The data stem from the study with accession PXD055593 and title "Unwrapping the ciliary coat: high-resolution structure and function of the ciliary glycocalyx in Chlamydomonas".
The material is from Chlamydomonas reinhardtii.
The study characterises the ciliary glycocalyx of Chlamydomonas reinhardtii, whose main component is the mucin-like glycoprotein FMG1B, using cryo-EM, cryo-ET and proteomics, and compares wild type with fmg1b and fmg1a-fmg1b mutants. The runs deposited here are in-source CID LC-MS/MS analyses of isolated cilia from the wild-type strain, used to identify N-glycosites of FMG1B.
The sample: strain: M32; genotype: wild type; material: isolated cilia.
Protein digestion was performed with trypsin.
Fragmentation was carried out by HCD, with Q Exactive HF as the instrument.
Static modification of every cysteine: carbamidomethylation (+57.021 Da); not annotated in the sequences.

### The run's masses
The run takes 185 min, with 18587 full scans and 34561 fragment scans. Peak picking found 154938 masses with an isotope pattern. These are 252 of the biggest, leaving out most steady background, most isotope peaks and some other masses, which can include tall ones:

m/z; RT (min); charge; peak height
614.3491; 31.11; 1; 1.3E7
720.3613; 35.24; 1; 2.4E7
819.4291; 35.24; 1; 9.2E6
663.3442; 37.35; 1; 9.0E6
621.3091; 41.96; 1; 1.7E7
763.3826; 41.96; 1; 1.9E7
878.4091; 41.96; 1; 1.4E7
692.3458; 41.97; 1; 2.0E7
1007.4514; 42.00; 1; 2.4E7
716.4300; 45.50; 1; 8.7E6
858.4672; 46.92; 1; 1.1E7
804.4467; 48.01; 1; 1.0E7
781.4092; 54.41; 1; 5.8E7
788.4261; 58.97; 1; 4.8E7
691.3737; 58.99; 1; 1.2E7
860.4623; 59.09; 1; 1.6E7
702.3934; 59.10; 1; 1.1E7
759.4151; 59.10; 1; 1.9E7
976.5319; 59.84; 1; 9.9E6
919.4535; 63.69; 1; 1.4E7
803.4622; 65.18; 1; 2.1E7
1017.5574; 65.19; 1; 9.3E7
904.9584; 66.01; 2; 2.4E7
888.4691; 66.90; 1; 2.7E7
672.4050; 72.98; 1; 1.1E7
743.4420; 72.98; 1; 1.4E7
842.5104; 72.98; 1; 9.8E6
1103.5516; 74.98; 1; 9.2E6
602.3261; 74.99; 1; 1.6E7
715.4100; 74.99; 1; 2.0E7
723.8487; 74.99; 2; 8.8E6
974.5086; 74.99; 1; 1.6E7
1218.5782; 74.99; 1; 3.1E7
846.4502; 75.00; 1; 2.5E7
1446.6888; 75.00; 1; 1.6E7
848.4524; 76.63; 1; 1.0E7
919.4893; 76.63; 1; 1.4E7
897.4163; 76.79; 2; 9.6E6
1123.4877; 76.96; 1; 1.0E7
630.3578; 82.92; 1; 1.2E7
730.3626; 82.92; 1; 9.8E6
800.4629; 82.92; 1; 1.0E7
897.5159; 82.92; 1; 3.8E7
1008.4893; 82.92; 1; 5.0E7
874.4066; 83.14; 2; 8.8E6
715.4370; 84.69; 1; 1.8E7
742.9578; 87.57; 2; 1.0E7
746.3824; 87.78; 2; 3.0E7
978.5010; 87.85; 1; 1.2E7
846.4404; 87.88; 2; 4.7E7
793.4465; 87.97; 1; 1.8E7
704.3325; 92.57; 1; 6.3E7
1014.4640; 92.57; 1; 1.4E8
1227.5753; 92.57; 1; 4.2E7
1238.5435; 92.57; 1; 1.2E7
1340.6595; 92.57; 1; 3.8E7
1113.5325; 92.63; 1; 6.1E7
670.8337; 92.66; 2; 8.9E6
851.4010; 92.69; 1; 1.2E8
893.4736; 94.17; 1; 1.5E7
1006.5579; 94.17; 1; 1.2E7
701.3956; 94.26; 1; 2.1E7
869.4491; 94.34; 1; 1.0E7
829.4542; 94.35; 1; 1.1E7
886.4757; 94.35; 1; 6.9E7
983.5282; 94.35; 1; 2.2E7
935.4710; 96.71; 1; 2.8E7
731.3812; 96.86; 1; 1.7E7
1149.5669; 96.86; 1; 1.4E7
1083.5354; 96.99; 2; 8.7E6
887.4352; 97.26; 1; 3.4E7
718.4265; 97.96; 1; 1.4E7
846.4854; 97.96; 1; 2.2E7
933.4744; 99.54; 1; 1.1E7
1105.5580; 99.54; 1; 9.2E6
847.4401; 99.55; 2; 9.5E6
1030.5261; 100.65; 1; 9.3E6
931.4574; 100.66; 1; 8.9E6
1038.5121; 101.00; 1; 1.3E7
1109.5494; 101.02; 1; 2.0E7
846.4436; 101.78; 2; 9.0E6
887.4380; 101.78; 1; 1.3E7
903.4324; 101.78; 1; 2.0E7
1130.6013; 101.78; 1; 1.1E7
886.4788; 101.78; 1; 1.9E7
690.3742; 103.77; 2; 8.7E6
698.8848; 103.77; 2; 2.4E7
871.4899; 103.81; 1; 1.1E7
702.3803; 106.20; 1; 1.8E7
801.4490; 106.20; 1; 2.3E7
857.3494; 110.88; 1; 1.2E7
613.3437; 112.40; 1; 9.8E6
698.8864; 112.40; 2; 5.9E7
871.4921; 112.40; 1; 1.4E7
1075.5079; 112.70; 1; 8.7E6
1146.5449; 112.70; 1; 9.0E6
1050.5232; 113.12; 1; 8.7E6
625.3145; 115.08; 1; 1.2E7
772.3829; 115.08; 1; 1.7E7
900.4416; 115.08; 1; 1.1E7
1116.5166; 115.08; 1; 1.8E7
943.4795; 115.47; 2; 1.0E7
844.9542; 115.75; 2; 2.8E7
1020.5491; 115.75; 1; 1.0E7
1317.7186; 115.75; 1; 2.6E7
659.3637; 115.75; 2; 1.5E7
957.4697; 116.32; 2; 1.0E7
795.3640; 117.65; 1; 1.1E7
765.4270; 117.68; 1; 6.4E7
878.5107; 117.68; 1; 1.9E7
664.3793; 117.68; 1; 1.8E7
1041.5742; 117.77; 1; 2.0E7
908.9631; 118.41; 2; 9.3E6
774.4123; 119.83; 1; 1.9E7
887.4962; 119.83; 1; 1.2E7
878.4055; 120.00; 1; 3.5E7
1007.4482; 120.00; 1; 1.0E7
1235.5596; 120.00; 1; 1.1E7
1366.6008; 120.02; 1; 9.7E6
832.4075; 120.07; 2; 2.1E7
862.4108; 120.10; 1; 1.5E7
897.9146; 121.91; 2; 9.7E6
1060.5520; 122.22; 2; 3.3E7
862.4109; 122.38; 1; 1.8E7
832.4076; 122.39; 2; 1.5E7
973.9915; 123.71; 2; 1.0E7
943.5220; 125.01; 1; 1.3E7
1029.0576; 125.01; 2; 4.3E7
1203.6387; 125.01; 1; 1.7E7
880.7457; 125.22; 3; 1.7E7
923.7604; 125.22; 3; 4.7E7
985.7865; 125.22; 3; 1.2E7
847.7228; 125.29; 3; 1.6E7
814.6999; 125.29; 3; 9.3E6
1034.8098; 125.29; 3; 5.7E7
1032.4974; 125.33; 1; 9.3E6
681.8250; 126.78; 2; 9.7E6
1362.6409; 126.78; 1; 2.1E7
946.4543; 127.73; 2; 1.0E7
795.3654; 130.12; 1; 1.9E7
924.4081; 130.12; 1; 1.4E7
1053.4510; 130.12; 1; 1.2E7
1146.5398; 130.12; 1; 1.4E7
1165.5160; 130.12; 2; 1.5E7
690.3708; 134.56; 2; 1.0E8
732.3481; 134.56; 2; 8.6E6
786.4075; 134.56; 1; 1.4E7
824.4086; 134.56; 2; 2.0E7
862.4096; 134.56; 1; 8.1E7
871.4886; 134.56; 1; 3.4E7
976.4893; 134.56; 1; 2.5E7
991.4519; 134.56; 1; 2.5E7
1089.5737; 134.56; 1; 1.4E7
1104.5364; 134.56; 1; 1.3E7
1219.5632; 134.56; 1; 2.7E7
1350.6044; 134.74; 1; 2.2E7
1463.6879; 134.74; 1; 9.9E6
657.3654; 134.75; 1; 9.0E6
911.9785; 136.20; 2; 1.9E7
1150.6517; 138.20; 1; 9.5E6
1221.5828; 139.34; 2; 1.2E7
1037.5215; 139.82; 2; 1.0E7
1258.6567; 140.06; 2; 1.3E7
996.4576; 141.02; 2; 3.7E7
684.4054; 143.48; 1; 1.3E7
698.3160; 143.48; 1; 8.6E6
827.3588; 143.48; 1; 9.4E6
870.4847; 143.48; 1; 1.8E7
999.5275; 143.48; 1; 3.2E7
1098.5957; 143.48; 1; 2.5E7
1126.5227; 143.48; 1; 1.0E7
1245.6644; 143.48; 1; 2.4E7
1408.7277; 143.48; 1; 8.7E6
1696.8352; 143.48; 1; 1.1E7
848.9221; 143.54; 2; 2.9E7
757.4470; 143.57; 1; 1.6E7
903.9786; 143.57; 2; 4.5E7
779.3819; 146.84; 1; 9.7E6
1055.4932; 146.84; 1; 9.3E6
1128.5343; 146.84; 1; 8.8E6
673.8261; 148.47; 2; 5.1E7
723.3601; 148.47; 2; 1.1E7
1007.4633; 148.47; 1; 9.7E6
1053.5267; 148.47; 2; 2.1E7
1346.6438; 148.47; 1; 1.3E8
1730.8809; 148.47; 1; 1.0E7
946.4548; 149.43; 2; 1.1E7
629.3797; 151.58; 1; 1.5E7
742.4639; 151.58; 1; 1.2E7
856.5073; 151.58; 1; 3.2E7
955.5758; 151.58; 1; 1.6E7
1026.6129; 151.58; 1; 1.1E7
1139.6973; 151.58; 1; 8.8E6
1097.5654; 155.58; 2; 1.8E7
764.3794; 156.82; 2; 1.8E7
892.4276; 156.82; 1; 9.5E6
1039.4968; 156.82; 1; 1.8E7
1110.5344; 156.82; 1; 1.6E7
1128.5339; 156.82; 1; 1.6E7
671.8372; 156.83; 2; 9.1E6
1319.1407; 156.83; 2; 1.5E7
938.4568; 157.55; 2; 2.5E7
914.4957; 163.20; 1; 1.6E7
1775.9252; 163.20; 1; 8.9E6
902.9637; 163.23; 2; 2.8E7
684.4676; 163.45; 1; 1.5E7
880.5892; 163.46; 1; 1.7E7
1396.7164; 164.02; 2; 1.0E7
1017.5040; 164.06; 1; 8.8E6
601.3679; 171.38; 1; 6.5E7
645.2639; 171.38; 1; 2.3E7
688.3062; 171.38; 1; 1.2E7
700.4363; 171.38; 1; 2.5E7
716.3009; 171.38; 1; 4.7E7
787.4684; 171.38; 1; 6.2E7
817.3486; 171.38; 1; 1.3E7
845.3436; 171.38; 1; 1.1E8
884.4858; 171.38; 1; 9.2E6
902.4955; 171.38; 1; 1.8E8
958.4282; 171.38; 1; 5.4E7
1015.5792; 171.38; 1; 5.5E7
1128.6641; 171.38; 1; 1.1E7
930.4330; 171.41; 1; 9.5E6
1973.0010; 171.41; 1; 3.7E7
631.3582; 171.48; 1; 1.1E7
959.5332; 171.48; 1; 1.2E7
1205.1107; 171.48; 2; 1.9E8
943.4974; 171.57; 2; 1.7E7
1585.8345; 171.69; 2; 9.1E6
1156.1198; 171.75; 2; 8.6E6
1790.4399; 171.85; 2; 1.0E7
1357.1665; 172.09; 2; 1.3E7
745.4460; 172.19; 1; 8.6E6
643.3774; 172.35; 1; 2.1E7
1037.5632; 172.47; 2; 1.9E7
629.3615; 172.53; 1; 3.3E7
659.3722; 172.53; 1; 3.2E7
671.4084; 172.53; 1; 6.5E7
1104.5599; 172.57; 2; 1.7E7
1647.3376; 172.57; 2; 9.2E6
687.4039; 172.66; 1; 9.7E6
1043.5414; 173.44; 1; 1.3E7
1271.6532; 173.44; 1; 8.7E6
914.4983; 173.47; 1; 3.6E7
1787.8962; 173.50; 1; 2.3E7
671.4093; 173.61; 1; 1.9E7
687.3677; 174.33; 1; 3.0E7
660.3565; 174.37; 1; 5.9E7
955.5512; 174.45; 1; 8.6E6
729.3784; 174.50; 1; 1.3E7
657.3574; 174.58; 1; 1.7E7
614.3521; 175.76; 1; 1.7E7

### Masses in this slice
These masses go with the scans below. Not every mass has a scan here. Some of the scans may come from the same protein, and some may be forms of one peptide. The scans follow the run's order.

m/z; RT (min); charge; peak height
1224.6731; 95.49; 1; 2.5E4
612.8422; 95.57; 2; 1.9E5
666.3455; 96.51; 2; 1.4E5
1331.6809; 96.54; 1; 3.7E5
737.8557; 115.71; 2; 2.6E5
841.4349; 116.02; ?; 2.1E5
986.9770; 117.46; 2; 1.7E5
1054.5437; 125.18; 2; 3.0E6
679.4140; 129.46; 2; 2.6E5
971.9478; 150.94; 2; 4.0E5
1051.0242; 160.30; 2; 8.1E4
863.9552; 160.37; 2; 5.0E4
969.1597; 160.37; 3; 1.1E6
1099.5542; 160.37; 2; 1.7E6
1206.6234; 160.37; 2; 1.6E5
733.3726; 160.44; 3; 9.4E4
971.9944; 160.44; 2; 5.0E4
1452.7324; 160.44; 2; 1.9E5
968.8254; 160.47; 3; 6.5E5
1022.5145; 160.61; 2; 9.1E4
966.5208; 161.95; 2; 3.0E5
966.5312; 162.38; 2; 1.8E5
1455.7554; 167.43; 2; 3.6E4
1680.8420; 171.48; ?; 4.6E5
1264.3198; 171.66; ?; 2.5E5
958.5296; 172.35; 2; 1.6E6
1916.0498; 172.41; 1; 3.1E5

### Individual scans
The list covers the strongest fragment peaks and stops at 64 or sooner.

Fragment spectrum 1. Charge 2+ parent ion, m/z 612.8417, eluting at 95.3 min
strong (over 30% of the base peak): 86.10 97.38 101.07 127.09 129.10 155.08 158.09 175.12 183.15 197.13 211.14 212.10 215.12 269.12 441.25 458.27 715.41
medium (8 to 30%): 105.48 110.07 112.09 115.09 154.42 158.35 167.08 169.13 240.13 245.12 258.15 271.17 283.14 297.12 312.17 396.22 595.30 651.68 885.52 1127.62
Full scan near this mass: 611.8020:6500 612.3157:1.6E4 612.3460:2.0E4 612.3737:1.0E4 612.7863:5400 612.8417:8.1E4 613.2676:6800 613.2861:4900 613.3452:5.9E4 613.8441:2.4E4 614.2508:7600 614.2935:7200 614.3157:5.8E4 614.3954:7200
Top candidate: PGGGAGIGSIPVSR
Match probability: 99%
Next best: -
Ion assignments:
mz,ion
86.10,imm L/I
112.09,imm R-NH3
127.09,a2+
155.08,b2+
158.09,y1-NH3+
169.13,internal-PV-CO
175.12,y1+
183.15,internal-IP-CO
197.13,internal-PV
211.14,internal-IP
212.10,b3+
240.13,internal-IGS-H2O
245.12,y2-NH3+
258.15,internal-IGS
269.12,b4+
441.25,y4-NH3+
458.27,y4+
715.41,y7+
885.52,y9+
1127.62,y13+

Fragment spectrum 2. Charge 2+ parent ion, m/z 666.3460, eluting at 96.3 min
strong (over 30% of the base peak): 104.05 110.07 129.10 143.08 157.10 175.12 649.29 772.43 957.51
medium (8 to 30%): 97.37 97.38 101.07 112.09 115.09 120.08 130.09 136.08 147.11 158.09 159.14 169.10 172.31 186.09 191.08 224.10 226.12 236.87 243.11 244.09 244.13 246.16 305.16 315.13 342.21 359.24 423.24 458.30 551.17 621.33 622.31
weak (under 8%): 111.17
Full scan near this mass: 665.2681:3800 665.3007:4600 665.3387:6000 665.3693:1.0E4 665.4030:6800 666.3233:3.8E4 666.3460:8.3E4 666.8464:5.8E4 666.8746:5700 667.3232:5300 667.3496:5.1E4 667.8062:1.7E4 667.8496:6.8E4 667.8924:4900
Top candidate: GVSMGQGQEVIAR
Match probability: 99%
Next best: -
Ion assignments:
mz,ion
101.07,imm Q
104.05,imm M
112.09,imm R-NH3
129.10,a2+
157.10,b2+
158.09,y1-NH3+
175.12,y1+
186.09,internal-GQ
226.12,b3-H2O+
243.11,internal-GQG
244.13,b3+
246.16,y2+
315.13,internal-GQE
342.21,y3-NH3+
359.24,y3+
458.30,y4+
772.43,y7+
957.51,y9+

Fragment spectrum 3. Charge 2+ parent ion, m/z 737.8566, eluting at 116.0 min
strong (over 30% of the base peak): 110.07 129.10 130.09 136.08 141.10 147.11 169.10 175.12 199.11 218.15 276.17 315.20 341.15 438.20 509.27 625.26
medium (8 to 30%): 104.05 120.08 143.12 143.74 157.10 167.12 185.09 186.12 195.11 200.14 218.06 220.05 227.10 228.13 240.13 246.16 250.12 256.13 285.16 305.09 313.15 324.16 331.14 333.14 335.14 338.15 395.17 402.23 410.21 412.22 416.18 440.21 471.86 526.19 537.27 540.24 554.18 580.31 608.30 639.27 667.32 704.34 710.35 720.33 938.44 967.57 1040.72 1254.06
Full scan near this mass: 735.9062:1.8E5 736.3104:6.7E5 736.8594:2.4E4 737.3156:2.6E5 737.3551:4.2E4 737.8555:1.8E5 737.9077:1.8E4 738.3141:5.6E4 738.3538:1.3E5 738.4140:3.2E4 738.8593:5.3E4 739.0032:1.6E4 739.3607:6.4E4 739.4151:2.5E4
Top candidate: PPENVAYGNMSPAK
Match probability: 99%
Next best: -
Ion assignments:
mz,ion
104.05,imm M
129.10,y1-H2O+
130.09,y1-NH3+
136.08,imm Y
147.11,y1+
167.12,a2+
195.11,b2+
200.14,y2-H2O+
218.15,y2+
256.13,internal-SPA
315.20,y3+
324.16,b3+
335.14,internal-YGN
341.15,internal-PEN
402.23,y4+
438.20,b4+
440.21,internal-PENV
509.27,a5+
537.27,b5+
580.31,a6+
608.30,b6+
704.34,y7+
938.44,y9+

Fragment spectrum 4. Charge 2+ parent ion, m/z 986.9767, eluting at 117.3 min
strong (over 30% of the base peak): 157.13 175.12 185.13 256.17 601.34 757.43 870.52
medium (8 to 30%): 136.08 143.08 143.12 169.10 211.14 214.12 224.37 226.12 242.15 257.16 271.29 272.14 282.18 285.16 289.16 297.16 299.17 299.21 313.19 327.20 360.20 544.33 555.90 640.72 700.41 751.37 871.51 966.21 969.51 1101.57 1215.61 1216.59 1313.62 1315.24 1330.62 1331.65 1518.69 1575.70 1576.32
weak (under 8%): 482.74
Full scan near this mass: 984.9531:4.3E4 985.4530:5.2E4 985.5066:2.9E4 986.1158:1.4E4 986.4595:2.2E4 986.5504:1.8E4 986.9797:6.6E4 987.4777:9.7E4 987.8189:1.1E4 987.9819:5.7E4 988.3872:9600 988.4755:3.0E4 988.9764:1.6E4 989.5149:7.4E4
Top candidate: AIAAAGGMDDDDLGVGALANR
Match probability: 99%
Next best: -
Ion assignments:
mz,ion
143.08,internal-AA
157.13,a2+
175.12,y1+
185.13,b2+
214.12,internal-AAA
242.15,internal-GAL
256.17,b3+
272.14,y2-NH3+
285.16,internal-GVGA
289.16,y2+
299.17,internal-LAN
299.21,a4+
313.19,internal-GALA
327.20,b4+
360.20,y3+
544.33,y5+
601.34,y6+
700.41,y7+
757.43,y8+
870.52,y9+
1215.61,y12+
1330.62,y13+
1518.69,y15+
1575.70,y16+

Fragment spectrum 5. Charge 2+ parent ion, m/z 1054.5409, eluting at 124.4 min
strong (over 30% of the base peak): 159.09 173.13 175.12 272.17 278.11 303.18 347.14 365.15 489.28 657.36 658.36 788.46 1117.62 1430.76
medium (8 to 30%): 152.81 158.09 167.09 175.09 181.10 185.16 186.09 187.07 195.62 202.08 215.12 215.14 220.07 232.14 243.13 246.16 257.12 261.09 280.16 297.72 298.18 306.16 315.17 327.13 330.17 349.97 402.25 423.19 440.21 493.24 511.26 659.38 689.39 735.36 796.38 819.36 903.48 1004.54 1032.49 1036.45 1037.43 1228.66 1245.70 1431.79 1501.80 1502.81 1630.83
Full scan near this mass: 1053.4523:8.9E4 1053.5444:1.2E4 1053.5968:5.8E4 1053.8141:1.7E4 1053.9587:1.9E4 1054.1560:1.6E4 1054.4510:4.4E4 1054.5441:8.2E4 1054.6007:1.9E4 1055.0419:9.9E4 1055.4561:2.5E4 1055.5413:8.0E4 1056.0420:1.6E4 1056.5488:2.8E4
Top candidate: YNSLEAGQQLTDVTVSVAGR
Match probability: 99%
Next best: -
Ion assignments:
mz,ion
158.09,y1-NH3+
175.12,y1+
186.09,internal-GQ
202.08,internal-NS
215.12,y2-NH3+
215.14,internal-LT
232.14,y2+
243.13,internal-LE
257.12,internal-QQ
261.09,b2-NH3+
278.11,b2+
303.18,y3+
315.17,internal-NSL
330.17,internal-SLE
347.14,b3-H2O+
365.15,b3+
402.25,y4+
489.28,y5+
689.39,y7+
788.46,y8+
903.48,y9+
1004.54,y10+
1117.62,y11+
1228.66,y12-NH3+
1245.70,y12+
1430.76,y14+
1501.80,y15+
1502.81,y15+ iso1
1630.83,y16+

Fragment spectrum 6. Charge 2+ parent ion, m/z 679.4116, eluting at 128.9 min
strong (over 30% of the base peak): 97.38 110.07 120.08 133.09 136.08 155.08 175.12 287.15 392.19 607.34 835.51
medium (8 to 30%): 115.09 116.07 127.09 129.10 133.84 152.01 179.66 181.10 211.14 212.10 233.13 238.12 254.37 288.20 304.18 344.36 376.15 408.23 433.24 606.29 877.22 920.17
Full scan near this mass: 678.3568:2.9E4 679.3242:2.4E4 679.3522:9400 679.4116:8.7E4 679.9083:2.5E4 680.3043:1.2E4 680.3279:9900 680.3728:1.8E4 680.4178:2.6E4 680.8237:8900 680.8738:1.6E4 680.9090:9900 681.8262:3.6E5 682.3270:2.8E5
Top candidate: PGGPTLPLTVHLR
Match probability: 70%
Next best: -
Ion assignments:
mz,ion
110.07,imm H
127.09,a2+
155.08,b2+
175.12,y1+
212.10,b3+
288.20,y2+
392.19,b5-H2O+
408.23,y3-NH3+
835.51,y7+

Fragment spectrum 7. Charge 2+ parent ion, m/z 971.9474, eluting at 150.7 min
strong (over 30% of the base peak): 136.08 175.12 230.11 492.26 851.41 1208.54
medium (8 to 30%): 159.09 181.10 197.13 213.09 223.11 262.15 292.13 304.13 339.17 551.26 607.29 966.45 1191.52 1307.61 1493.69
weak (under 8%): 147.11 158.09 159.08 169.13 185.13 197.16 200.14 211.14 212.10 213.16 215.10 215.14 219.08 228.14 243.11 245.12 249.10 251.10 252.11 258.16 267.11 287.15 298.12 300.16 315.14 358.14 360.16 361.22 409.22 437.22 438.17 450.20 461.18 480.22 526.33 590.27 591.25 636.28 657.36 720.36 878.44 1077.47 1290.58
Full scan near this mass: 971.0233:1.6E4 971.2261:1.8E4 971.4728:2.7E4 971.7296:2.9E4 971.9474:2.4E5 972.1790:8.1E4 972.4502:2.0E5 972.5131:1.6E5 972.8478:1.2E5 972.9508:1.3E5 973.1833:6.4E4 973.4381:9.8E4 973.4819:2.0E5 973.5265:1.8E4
Top candidate: ASYQWVNQDMLDMVSR
Match probability: 99%
Next best: -
Ion assignments:
mz,ion
136.08,imm Y
158.09,y1-NH3+
159.08,b2+
159.09,imm W
175.12,y1+
223.11,internal-SY-CO
243.11,internal-NQ
245.12,y2-NH3+
251.10,internal-SY
262.15,y2+
287.15,internal-QW-CO
292.13,internal-YQ
304.13,b3-H2O+
315.14,internal-QW
358.14,internal-NQD
360.16,internal-DML
361.22,y3+
450.20,b4+
492.26,y4+
590.27,y5-NH3+
607.29,y5+
636.28,b5+
720.36,y6+
851.41,y7+
966.45,y8+
1077.47,y9-NH3+
1191.52,y10-NH3+
1208.54,y10+
1290.58,y11-NH3+
1307.61,y11+
1493.69,y12+

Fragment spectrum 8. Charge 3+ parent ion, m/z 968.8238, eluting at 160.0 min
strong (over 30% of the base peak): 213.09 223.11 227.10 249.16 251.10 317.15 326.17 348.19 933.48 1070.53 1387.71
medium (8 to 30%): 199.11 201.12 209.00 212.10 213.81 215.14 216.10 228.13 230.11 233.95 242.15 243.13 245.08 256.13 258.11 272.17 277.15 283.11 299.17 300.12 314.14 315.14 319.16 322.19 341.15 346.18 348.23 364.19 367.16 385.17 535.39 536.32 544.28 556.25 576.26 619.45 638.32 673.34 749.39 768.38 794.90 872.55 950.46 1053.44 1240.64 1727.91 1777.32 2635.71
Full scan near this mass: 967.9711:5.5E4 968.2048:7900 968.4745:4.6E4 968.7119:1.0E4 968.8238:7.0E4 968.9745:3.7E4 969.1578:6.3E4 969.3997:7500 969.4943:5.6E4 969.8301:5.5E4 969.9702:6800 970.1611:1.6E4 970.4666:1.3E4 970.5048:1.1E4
Top candidate: SYIETLPGTESPEIFGLHPNADITFR
Match probability: 90%
Next best: -
Ion assignments:
mz,ion
223.11,a2+
251.10,b2+
256.13,internal-PGT
314.14,internal-ESP
322.19,y2+
326.17,y5++
346.18,b3-H2O+
364.19,b3+
385.17,internal-PGTE
536.32,y4+
544.28,internal-PEIFG
576.26,b5-H2O+
933.48,y8+
1070.53,y9+
1240.64,y11+
1387.71,y12+

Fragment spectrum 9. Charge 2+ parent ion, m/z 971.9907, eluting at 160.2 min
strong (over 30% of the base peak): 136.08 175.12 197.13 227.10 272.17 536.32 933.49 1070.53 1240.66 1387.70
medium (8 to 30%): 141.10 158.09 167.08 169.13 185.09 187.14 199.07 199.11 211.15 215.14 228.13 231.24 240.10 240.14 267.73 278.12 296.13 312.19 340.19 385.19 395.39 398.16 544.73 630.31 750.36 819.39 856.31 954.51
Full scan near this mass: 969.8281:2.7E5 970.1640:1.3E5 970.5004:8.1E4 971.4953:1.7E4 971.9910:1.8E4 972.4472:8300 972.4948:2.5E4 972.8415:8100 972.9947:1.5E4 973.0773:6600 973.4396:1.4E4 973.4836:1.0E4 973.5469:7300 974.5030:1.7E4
Relative to scan 8, the neutral mass is about 961.48 Da lighter. Shared peaks include that scan's y4+, y8+, y9+, y11+ and y12+.
Top candidate: ESPEIFGLHPNADITFR
Match probability: 90%
Next best: -
Ion assignments:
mz,ion
158.09,y1-NH3+
175.12,y1+
199.07,b2-H2O+
296.13,b3-H2O+
340.19,internal-PEI
398.16,internal-PNAD
536.32,y4+
819.39,y7-NH3+
933.49,y8+
1070.53,y9+
1240.66,y11+
1387.70,y12+

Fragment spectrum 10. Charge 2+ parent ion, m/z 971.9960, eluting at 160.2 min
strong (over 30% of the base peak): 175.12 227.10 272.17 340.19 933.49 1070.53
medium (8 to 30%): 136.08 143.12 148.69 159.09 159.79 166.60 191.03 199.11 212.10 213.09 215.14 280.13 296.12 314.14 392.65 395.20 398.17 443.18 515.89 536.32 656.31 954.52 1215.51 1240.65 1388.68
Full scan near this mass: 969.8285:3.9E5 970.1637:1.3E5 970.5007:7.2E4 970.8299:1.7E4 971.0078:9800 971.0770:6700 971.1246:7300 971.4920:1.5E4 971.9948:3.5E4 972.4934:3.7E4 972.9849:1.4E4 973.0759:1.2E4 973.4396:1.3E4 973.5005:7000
The same precursor as scan 9 and at about the same time. The peaks in common include that scan's y1+, y4+, y8+, y9+ and y11+.
Top candidate: ESPEIFGLHPNADITFR
Match probability: 90%
Next best: -
Ion assignments:
mz,ion
175.12,y1+
199.11,internal-PE-CO
212.10,internal-PN
215.14,internal-IT
227.10,internal-PE
296.12,b3-H2O+
314.14,b3+
340.19,internal-PEI
443.18,b4+
536.32,y4+
933.49,y8+
1070.53,y9+
1240.65,y11+

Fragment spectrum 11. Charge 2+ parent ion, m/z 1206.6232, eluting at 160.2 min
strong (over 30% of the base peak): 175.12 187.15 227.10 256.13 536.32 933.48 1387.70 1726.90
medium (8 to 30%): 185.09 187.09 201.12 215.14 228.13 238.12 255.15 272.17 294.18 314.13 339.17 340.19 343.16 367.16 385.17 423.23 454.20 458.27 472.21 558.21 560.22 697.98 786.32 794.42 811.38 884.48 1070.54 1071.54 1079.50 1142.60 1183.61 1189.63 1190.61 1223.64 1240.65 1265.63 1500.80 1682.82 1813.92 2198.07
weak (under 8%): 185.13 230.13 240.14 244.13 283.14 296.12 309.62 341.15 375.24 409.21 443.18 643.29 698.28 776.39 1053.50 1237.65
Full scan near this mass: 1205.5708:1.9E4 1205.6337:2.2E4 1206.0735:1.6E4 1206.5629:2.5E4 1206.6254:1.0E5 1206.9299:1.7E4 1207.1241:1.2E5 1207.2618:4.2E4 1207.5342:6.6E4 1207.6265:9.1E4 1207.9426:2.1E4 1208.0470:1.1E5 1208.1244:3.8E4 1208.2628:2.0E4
Relative to scan 10, this peptide measures about 469.25 Da heavier. The peaks in common include that scan's y1+, y4+, y8+, y9+ and y11+.
Top candidate: TLPGTESPEIFGLHPNADITFR
Match probability: 99%
Next best: -
Ion assignments:
mz,ion
175.12,y1+
185.09,internal-SP
187.15,a2+
215.14,b2+
227.10,internal-PE
238.12,internal-PGT-H2O
256.13,internal-PGT
283.14,internal-PNA
294.18,b3-H2O+
296.12,internal-ESP-H2O
314.13,internal-ESP
340.19,internal-PEI
385.17,internal-PGTE
423.23,y3+
472.21,internal-PGTES
536.32,y4+
933.48,y8+
1053.50,y9-NH3+
1070.54,y9+
1071.54,y9+ iso1
1183.61,y10+
1223.64,y11-NH3+
1240.65,y11+
1387.70,y12+
1500.80,y13+
1726.90,y15+
1813.92,y16+
2198.07,y20+

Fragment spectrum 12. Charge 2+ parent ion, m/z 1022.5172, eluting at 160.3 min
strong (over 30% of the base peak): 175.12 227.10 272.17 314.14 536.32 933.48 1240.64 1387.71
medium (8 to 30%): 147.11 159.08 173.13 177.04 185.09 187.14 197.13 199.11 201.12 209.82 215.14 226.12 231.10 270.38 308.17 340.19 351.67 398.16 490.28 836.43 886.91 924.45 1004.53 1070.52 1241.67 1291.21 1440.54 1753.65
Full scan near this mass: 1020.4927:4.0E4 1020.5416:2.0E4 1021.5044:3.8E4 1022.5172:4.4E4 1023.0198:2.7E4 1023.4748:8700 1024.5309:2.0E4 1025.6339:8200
Compared with scan 10, this peptide measures about 101.04 Da heavier. The peaks in common include scan 10's y1+, y4+, y8+ and y11+.
Top candidate: TESPEIFGLHPNADITFR
Match probability: 90%
Next best: -
Ion assignments:
mz,ion
175.12,y1+
231.10,b2+
308.17,internal-GLH
314.14,internal-ESP
398.16,internal-PNAD
536.32,y4+
836.43,y7+
933.48,y8+
1240.64,y11+
1387.71,y12+

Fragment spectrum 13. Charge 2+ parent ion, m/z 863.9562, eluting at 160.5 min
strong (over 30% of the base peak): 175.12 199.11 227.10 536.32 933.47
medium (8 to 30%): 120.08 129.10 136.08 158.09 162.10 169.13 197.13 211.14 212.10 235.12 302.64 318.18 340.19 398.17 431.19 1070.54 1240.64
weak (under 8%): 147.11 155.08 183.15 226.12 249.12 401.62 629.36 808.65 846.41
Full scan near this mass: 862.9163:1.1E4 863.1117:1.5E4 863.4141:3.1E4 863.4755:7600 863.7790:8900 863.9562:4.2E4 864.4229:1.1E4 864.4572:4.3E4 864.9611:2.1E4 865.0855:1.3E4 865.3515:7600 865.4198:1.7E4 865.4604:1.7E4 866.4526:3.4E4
Relative to scan 9, this peptide measures about 216.07 Da lighter. Recurring here: scan 9's y1+, y4+, y8+, y9+ and y11+.
Top candidate: PEIFGLHPNADITFR
Match probability: 99%
Next best: -
Ion assignments:
mz,ion
120.08,imm F
158.09,y1-NH3+
175.12,y1+
199.11,a2+
212.10,internal-PN
227.10,b2+
235.12,internal-HP
249.12,internal-TF
318.18,internal-IFG
340.19,b3+
398.17,internal-PNAD
536.32,y4+
933.47,y8+
1070.54,y9+
1240.64,y11+

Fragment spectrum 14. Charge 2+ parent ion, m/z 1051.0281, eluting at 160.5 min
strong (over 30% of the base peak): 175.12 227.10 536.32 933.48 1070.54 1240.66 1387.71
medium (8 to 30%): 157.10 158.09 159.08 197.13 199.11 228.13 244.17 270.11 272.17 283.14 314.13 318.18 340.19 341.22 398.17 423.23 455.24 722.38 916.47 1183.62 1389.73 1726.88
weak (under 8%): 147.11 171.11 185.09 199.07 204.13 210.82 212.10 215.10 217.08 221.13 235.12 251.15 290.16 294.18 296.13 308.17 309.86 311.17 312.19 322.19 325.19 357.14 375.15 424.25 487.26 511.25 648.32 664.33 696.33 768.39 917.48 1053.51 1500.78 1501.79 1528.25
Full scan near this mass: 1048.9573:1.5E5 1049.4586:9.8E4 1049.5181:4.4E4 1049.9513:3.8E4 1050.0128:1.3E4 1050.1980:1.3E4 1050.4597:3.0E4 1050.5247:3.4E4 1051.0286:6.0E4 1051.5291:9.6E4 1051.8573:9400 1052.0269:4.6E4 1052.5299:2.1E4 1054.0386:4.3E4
Relative to scan 12, this peptide measures about 57.02 Da heavier. Shared peaks include that scan's y1+, y4+, y8+, y11+ and y12+.
Top candidate: GTESPEIFGLHPNADITFR
Match probability: 99%
Next best: -
Ion assignments:
mz,ion
157.10,internal-SP-CO
158.09,y1-NH3+
159.08,b2+
171.11,internal-GL
175.12,y1+
185.09,internal-SP
199.07,internal-ES-H2O
199.11,internal-PE-CO
212.10,internal-PN
217.08,internal-ES
227.10,internal-PE
235.12,internal-HP
251.15,internal-LH
270.11,b3-H2O+
283.14,internal-PNA
296.13,internal-ESP-H2O
308.17,internal-GLH
314.13,internal-ESP
318.18,internal-IFG
322.19,y2+
340.19,internal-PEI
357.14,b4-H2O+
375.15,b4+
398.17,internal-PNAD
423.23,y3+
487.26,internal-PEIF
511.25,internal-PNADI
536.32,y4+
722.38,y6+
933.48,y8+
1053.51,y9-NH3+
1070.54,y9+
1183.62,y10+
1240.66,y11+
1387.71,y12+
1726.88,y15+

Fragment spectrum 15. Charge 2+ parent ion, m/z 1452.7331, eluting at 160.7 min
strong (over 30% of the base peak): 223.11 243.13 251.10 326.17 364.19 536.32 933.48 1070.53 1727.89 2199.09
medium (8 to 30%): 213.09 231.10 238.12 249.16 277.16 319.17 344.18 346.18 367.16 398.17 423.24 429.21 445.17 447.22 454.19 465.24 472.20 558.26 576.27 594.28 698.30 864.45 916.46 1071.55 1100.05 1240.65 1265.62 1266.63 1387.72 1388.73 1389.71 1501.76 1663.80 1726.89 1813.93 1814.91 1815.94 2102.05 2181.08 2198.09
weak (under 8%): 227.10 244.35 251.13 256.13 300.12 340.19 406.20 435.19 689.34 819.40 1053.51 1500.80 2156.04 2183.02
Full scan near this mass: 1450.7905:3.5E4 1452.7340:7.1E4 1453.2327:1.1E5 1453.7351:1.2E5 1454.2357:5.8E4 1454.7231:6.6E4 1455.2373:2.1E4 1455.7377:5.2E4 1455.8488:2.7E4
Same neutral mass as scan 8, in a different charge state. The peaks in common include scan 8's b2+, b3+, y4+, y8+, y11+ and y12+.
Top candidate: SYIETLPGTESPEIFGLHPNADITFR
Match probability: 98%
Next best: -
Ion assignments:
mz,ion
213.09,internal-ET-H2O
223.11,a2+
227.10,internal-PE
231.10,internal-ET
238.12,internal-PGT-H2O
243.13,internal-IE
249.16,internal-YI-CO
251.10,b2+
256.13,internal-PGT
277.16,internal-YI
326.17,internal-IET-H2O
340.19,internal-PEI
344.18,internal-IET
346.18,b3-H2O+
364.19,b3+
398.17,internal-PNAD
423.24,y3+
447.22,internal-EIFG
472.20,internal-PGTES
536.32,y4+
576.27,b5-H2O+
594.28,b5+
819.40,y7-NH3+
933.48,y8+
1053.51,y9-NH3+
1240.65,y11+
1387.72,y12+
1500.80,y13+
1726.89,y15+
1727.89,y15+ iso1
1813.93,y16+
2181.08,y20-NH3+
2198.09,y20+

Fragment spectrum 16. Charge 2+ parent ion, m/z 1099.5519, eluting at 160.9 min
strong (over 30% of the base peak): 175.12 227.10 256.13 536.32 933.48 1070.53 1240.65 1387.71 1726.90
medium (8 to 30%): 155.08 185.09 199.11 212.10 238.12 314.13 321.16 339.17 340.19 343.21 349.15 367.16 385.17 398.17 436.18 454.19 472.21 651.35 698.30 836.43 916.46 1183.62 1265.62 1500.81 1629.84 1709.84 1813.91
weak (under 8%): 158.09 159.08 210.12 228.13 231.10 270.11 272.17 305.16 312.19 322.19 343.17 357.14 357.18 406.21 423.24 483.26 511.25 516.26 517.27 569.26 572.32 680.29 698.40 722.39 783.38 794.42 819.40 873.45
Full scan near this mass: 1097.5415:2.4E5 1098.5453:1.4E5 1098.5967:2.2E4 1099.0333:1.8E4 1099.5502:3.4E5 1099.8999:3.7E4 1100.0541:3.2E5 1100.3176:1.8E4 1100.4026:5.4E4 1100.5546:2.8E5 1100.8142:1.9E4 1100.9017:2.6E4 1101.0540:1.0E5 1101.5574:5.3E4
Compared with scan 14, this peptide measures about 97.05 Da heavier. Recurring here: that scan's y4+, y6+, y8+, y9+, y10+, y11+, y12+ and y15+. Moved by the same mass: scan 14's b2+ to 256.13 (b3+ here), b4+ to 472.21 (b5+ here).
Top candidate: PGTESPEIFGLHPNADITFR
Match probability: 99%
Next best: -
Ion assignments:
mz,ion
155.08,b2+
158.09,y1-NH3+
159.08,internal-GT
175.12,y1+
185.09,internal-SP
199.11,internal-PE-CO
212.10,internal-PN
227.10,internal-PE
228.13,a3+
231.10,internal-TE
238.12,b3-H2O+
256.13,b3+
305.16,y2-NH3+
314.13,internal-ESP
322.19,y2+
340.19,internal-PEI
357.18,a4+
367.16,b4-H2O+
385.17,b4+
398.17,internal-PNAD
406.21,y3-NH3+
423.24,y3+
454.19,b5-H2O+
472.21,b5+
511.25,internal-PNADI
536.32,y4+
569.26,b6+
651.35,y5+
680.29,b7-H2O+
698.30,b7+
722.39,y6+
819.40,y7-NH3+
836.43,y7+
916.46,y8-NH3+
933.48,y8+
1070.53,y9+
1183.62,y10+
1240.65,y11+
1265.62,b12+
1387.71,y12+
1500.81,y13+
1629.84,y14+
1726.90,y15+
1813.91,y16+

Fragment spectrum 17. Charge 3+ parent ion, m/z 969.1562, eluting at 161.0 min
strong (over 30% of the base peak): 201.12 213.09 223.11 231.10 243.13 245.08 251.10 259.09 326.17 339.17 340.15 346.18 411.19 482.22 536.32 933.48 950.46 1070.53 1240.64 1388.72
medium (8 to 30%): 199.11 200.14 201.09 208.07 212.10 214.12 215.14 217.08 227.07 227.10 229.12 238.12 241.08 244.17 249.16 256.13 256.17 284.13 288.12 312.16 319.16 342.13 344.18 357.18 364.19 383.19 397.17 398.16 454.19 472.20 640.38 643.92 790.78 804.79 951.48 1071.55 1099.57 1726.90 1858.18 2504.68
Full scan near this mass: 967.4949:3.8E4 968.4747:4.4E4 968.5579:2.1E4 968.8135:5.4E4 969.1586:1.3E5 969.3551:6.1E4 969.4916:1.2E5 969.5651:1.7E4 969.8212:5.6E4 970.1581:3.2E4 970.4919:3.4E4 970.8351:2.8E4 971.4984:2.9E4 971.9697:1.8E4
Top candidate: SYIETLPGTESPEIFGLHPNADITFR isolated at M+1
Match probability: 90%
Next best: -
Ion assignments:
mz,ion
223.11,a2+
238.12,internal-PGT-H2O
251.10,b2+
256.13,internal-PGT
288.12,internal-GTE
326.17,internal-IET-H2O
344.18,internal-IET
346.18,b3-H2O+
364.19,b3+
472.20,internal-PGTES
536.32,y4+
933.48,y8+
1070.53,y9+
1240.64,y11+
1726.90,y15+

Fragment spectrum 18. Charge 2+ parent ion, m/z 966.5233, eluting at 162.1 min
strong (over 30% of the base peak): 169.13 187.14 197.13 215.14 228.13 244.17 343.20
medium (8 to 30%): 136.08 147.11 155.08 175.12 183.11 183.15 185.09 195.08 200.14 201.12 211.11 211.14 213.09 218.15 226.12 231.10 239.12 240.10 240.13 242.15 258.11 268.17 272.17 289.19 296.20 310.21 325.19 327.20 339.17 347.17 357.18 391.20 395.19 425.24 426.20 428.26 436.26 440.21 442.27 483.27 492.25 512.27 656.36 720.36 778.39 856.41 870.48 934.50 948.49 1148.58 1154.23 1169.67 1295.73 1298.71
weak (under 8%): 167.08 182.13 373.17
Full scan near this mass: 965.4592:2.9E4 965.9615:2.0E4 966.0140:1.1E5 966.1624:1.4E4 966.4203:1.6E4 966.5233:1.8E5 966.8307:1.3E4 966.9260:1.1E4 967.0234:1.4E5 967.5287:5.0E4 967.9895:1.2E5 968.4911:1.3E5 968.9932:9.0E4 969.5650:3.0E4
Top candidate: TLQVQESIVTILDTM(+15.99)PK
Match probability: 99%
Next best: -
Ion assignments:
mz,ion
147.11,y1+
187.14,a2+
197.13,b2-H2O+
215.14,b2+
244.17,y2+
325.19,b3-H2O+
327.20,y3-CH4SO+
339.17,internal-VQE-H2O
343.20,b3+
357.18,internal-VQE
391.20,y3+
425.24,b4-NH3+
442.27,b4+
492.25,y4+
656.36,y6-CH4SO+
720.36,y6+
934.50,y8+

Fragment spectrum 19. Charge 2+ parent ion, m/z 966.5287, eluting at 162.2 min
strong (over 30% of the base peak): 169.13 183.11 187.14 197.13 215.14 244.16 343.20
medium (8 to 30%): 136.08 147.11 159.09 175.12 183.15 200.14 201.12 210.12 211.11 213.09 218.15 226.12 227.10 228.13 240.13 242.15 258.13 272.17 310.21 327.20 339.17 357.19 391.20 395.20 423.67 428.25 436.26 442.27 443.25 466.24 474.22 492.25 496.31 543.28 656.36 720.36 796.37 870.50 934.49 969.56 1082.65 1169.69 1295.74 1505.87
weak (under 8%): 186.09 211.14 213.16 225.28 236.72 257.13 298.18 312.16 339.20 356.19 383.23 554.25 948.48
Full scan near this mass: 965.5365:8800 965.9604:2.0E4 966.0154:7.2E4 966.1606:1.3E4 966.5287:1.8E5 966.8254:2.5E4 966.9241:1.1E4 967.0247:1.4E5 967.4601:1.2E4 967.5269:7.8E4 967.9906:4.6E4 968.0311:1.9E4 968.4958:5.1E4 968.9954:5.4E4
The same precursor as scan 18 and at about the same time. The peaks in common include that scan's b3+, b4+, y1+, y2+, y3+, y4+, y6+ and y8+.
Top candidate: TLQVQESIVTILDTM(+15.99)PK
Match probability: 99%
Next best: -
Ion assignments:
mz,ion
147.11,y1+
187.14,a2+
197.13,b2-H2O+
215.14,b2+
244.16,y2+
327.20,y3-CH4SO+
343.20,b3+
356.19,internal-QVQ
391.20,y3+
428.25,y4-CH4SO+
442.27,b4+
443.25,internal-TILD
492.25,y4+
543.28,y5-CH4SO+
656.36,y6-CH4SO+
720.36,y6+
870.50,y8-CH4SO+
934.49,y8+
969.56,y9-CH4SO+
1082.65,y10-CH4SO+

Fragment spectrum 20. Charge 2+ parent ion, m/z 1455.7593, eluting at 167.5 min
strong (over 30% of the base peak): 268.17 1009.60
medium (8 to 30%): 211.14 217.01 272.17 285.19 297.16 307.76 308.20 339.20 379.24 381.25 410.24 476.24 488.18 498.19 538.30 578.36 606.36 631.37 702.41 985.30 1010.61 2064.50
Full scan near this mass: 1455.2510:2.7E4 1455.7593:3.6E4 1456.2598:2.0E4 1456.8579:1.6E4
Top candidate: LPGLAAQSSMASVDGDEASLPPIANLSLGK isolated at M+1
Match probability: 60%
Next best: -
Ion assignments:
mz,ion
211.14,b2+
268.17,b3+
308.20,internal-LPP
339.20,internal-PGLA
381.25,b4+
538.30,internal-PGLAAQ
606.36,internal-PPIANL
631.37,y6+
702.41,y7+
1009.60,y10+

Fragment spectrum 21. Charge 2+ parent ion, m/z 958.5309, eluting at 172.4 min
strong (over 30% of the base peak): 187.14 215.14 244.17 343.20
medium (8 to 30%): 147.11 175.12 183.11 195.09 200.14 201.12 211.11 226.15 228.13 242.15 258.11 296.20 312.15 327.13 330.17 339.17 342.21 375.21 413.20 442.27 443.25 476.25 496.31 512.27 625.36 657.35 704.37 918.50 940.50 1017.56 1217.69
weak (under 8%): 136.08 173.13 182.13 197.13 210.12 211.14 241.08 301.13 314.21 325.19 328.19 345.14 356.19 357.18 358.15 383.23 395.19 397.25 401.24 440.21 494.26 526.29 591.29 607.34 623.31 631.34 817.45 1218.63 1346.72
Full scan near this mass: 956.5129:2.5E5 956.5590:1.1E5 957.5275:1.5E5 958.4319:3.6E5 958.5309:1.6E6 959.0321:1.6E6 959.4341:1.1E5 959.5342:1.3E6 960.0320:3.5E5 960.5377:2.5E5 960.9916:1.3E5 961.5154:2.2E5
Against scan 18, the neutral mass is about 15.98 Da lighter. Shared peaks include that scan's b2+, b3+, b4+, y1+ and y2+. Shifted by that mass: that scan's y4+ to 476.25, y6+ to 704.37, y8+ to 918.50.
Top candidate: TLQVQESIVTILDTMPK
Match probability: 99%
Next best: -
Ion assignments:
mz,ion
147.11,y1+
173.13,internal-SI-CO
183.11,internal-SI-H2O
187.14,a2+
197.13,b2-H2O+
200.14,internal-QV-CO
201.12,internal-SI
215.14,b2+
226.15,y2-H2O+
228.13,internal-QV
242.15,internal-LQ
244.17,y2+
258.11,internal-QE
296.20,internal-IVT-H2O
312.15,internal-ESI-H2O
314.21,internal-IVT
325.19,b3-H2O+
327.13,internal-QES-H2O
330.17,internal-ESI
339.17,internal-VQE-H2O
343.20,b3+
345.14,internal-QES
356.19,internal-QVQ
357.18,internal-VQE
375.21,y3+
401.24,internal-SIVT
442.27,b4+
443.25,internal-TILD
476.25,y4+
591.29,y5+
704.37,y6+
817.45,y7+
918.50,y8+
1017.56,y9+
1217.69,y11+
1346.72,y12+

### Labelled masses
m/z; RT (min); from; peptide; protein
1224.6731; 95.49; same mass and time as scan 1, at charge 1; PGGGAGIGSIPVSR; Cilia- and flagella-associated protein 69 ARM repeats domain-containing protein (A0A2K3DWV9)
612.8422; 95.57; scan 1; PGGGAGIGSIPVSR; Cilia- and flagella-associated protein 69 ARM repeats domain-containing protein (A0A2K3DWV9)
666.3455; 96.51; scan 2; GVSMGQGQEVIAR; ODA2
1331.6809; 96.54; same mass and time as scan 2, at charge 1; GVSMGQGQEVIAR; ODA2
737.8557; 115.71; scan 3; PPENVAYGNMSPAK; Cilia- and flagella-associated protein 69 ARM repeats domain-containing protein (A0A2K3DWV9)
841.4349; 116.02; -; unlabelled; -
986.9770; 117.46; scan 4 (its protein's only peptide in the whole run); AIAAAGGMDDDDLGVGALANR; Protein kinase domain-containing protein (A0A2K3CNV4) (rests on one peptide)
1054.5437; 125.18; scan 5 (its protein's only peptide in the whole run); YNSLEAGQQLTDVTVSVAGR; Lysine--tRNA ligase (A8J7C8) (rests on one peptide)
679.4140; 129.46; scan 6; PGGPTLPLTVHLR (uncertain); ODA2, if the peptide is right
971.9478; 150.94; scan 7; ASYQWVNQDMLDMVSR; ODA2
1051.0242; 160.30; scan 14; GTESPEIFGLHPNADITFR; ODA2
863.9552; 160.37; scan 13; PEIFGLHPNADITFR; ODA2
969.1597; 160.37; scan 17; SYIETLPGTESPEIFGLHPNADITFR isolated at M+1; ODA2
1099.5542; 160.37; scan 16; PGTESPEIFGLHPNADITFR; ODA2
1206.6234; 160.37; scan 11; TLPGTESPEIFGLHPNADITFR; ODA2
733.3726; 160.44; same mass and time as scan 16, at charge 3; PGTESPEIFGLHPNADITFR; ODA2
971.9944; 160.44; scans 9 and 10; ESPEIFGLHPNADITFR; ODA2
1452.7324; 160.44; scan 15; SYIETLPGTESPEIFGLHPNADITFR; ODA2
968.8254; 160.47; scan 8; SYIETLPGTESPEIFGLHPNADITFR; ODA2
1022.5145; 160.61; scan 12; TESPEIFGLHPNADITFR; ODA2
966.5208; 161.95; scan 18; TLQVQESIVTILDTM(+15.99)PK; ODA2
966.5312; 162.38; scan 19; TLQVQESIVTILDTM(+15.99)PK; ODA2
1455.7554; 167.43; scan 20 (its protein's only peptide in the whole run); LPGLAAQSSMASVDGDEASLPPIANLSLGK isolated at M+1 (uncertain); LF4, if the peptide is right (rests on one peptide)
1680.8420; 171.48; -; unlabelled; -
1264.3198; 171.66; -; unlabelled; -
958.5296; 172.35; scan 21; TLQVQESIVTILDTMPK; ODA2
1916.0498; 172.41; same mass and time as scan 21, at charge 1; TLQVQESIVTILDTMPK; ODA2

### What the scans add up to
- Scans 1 and 3: 2 peptides of Cilia- and flagella-associated protein 69 ARM repeats domain-containing protein (CHLRE_03g168200v5, A0A2K3DWV9). These scans cover residues 364-377 and 917-930 of its 1102 residues.
- Scans 2, 7, 8, 9, 10, 11, 12, 13, 14, 15, 16, 17, 18, 19 and 21: 10 peptides of Dynein gamma chain, flagellar outer arm (ODA2, Q39575). These scans cover residues 3918-3930, 4009-4024 and 4155-4197 of its 4485 residues. Scan 6 may belong here too.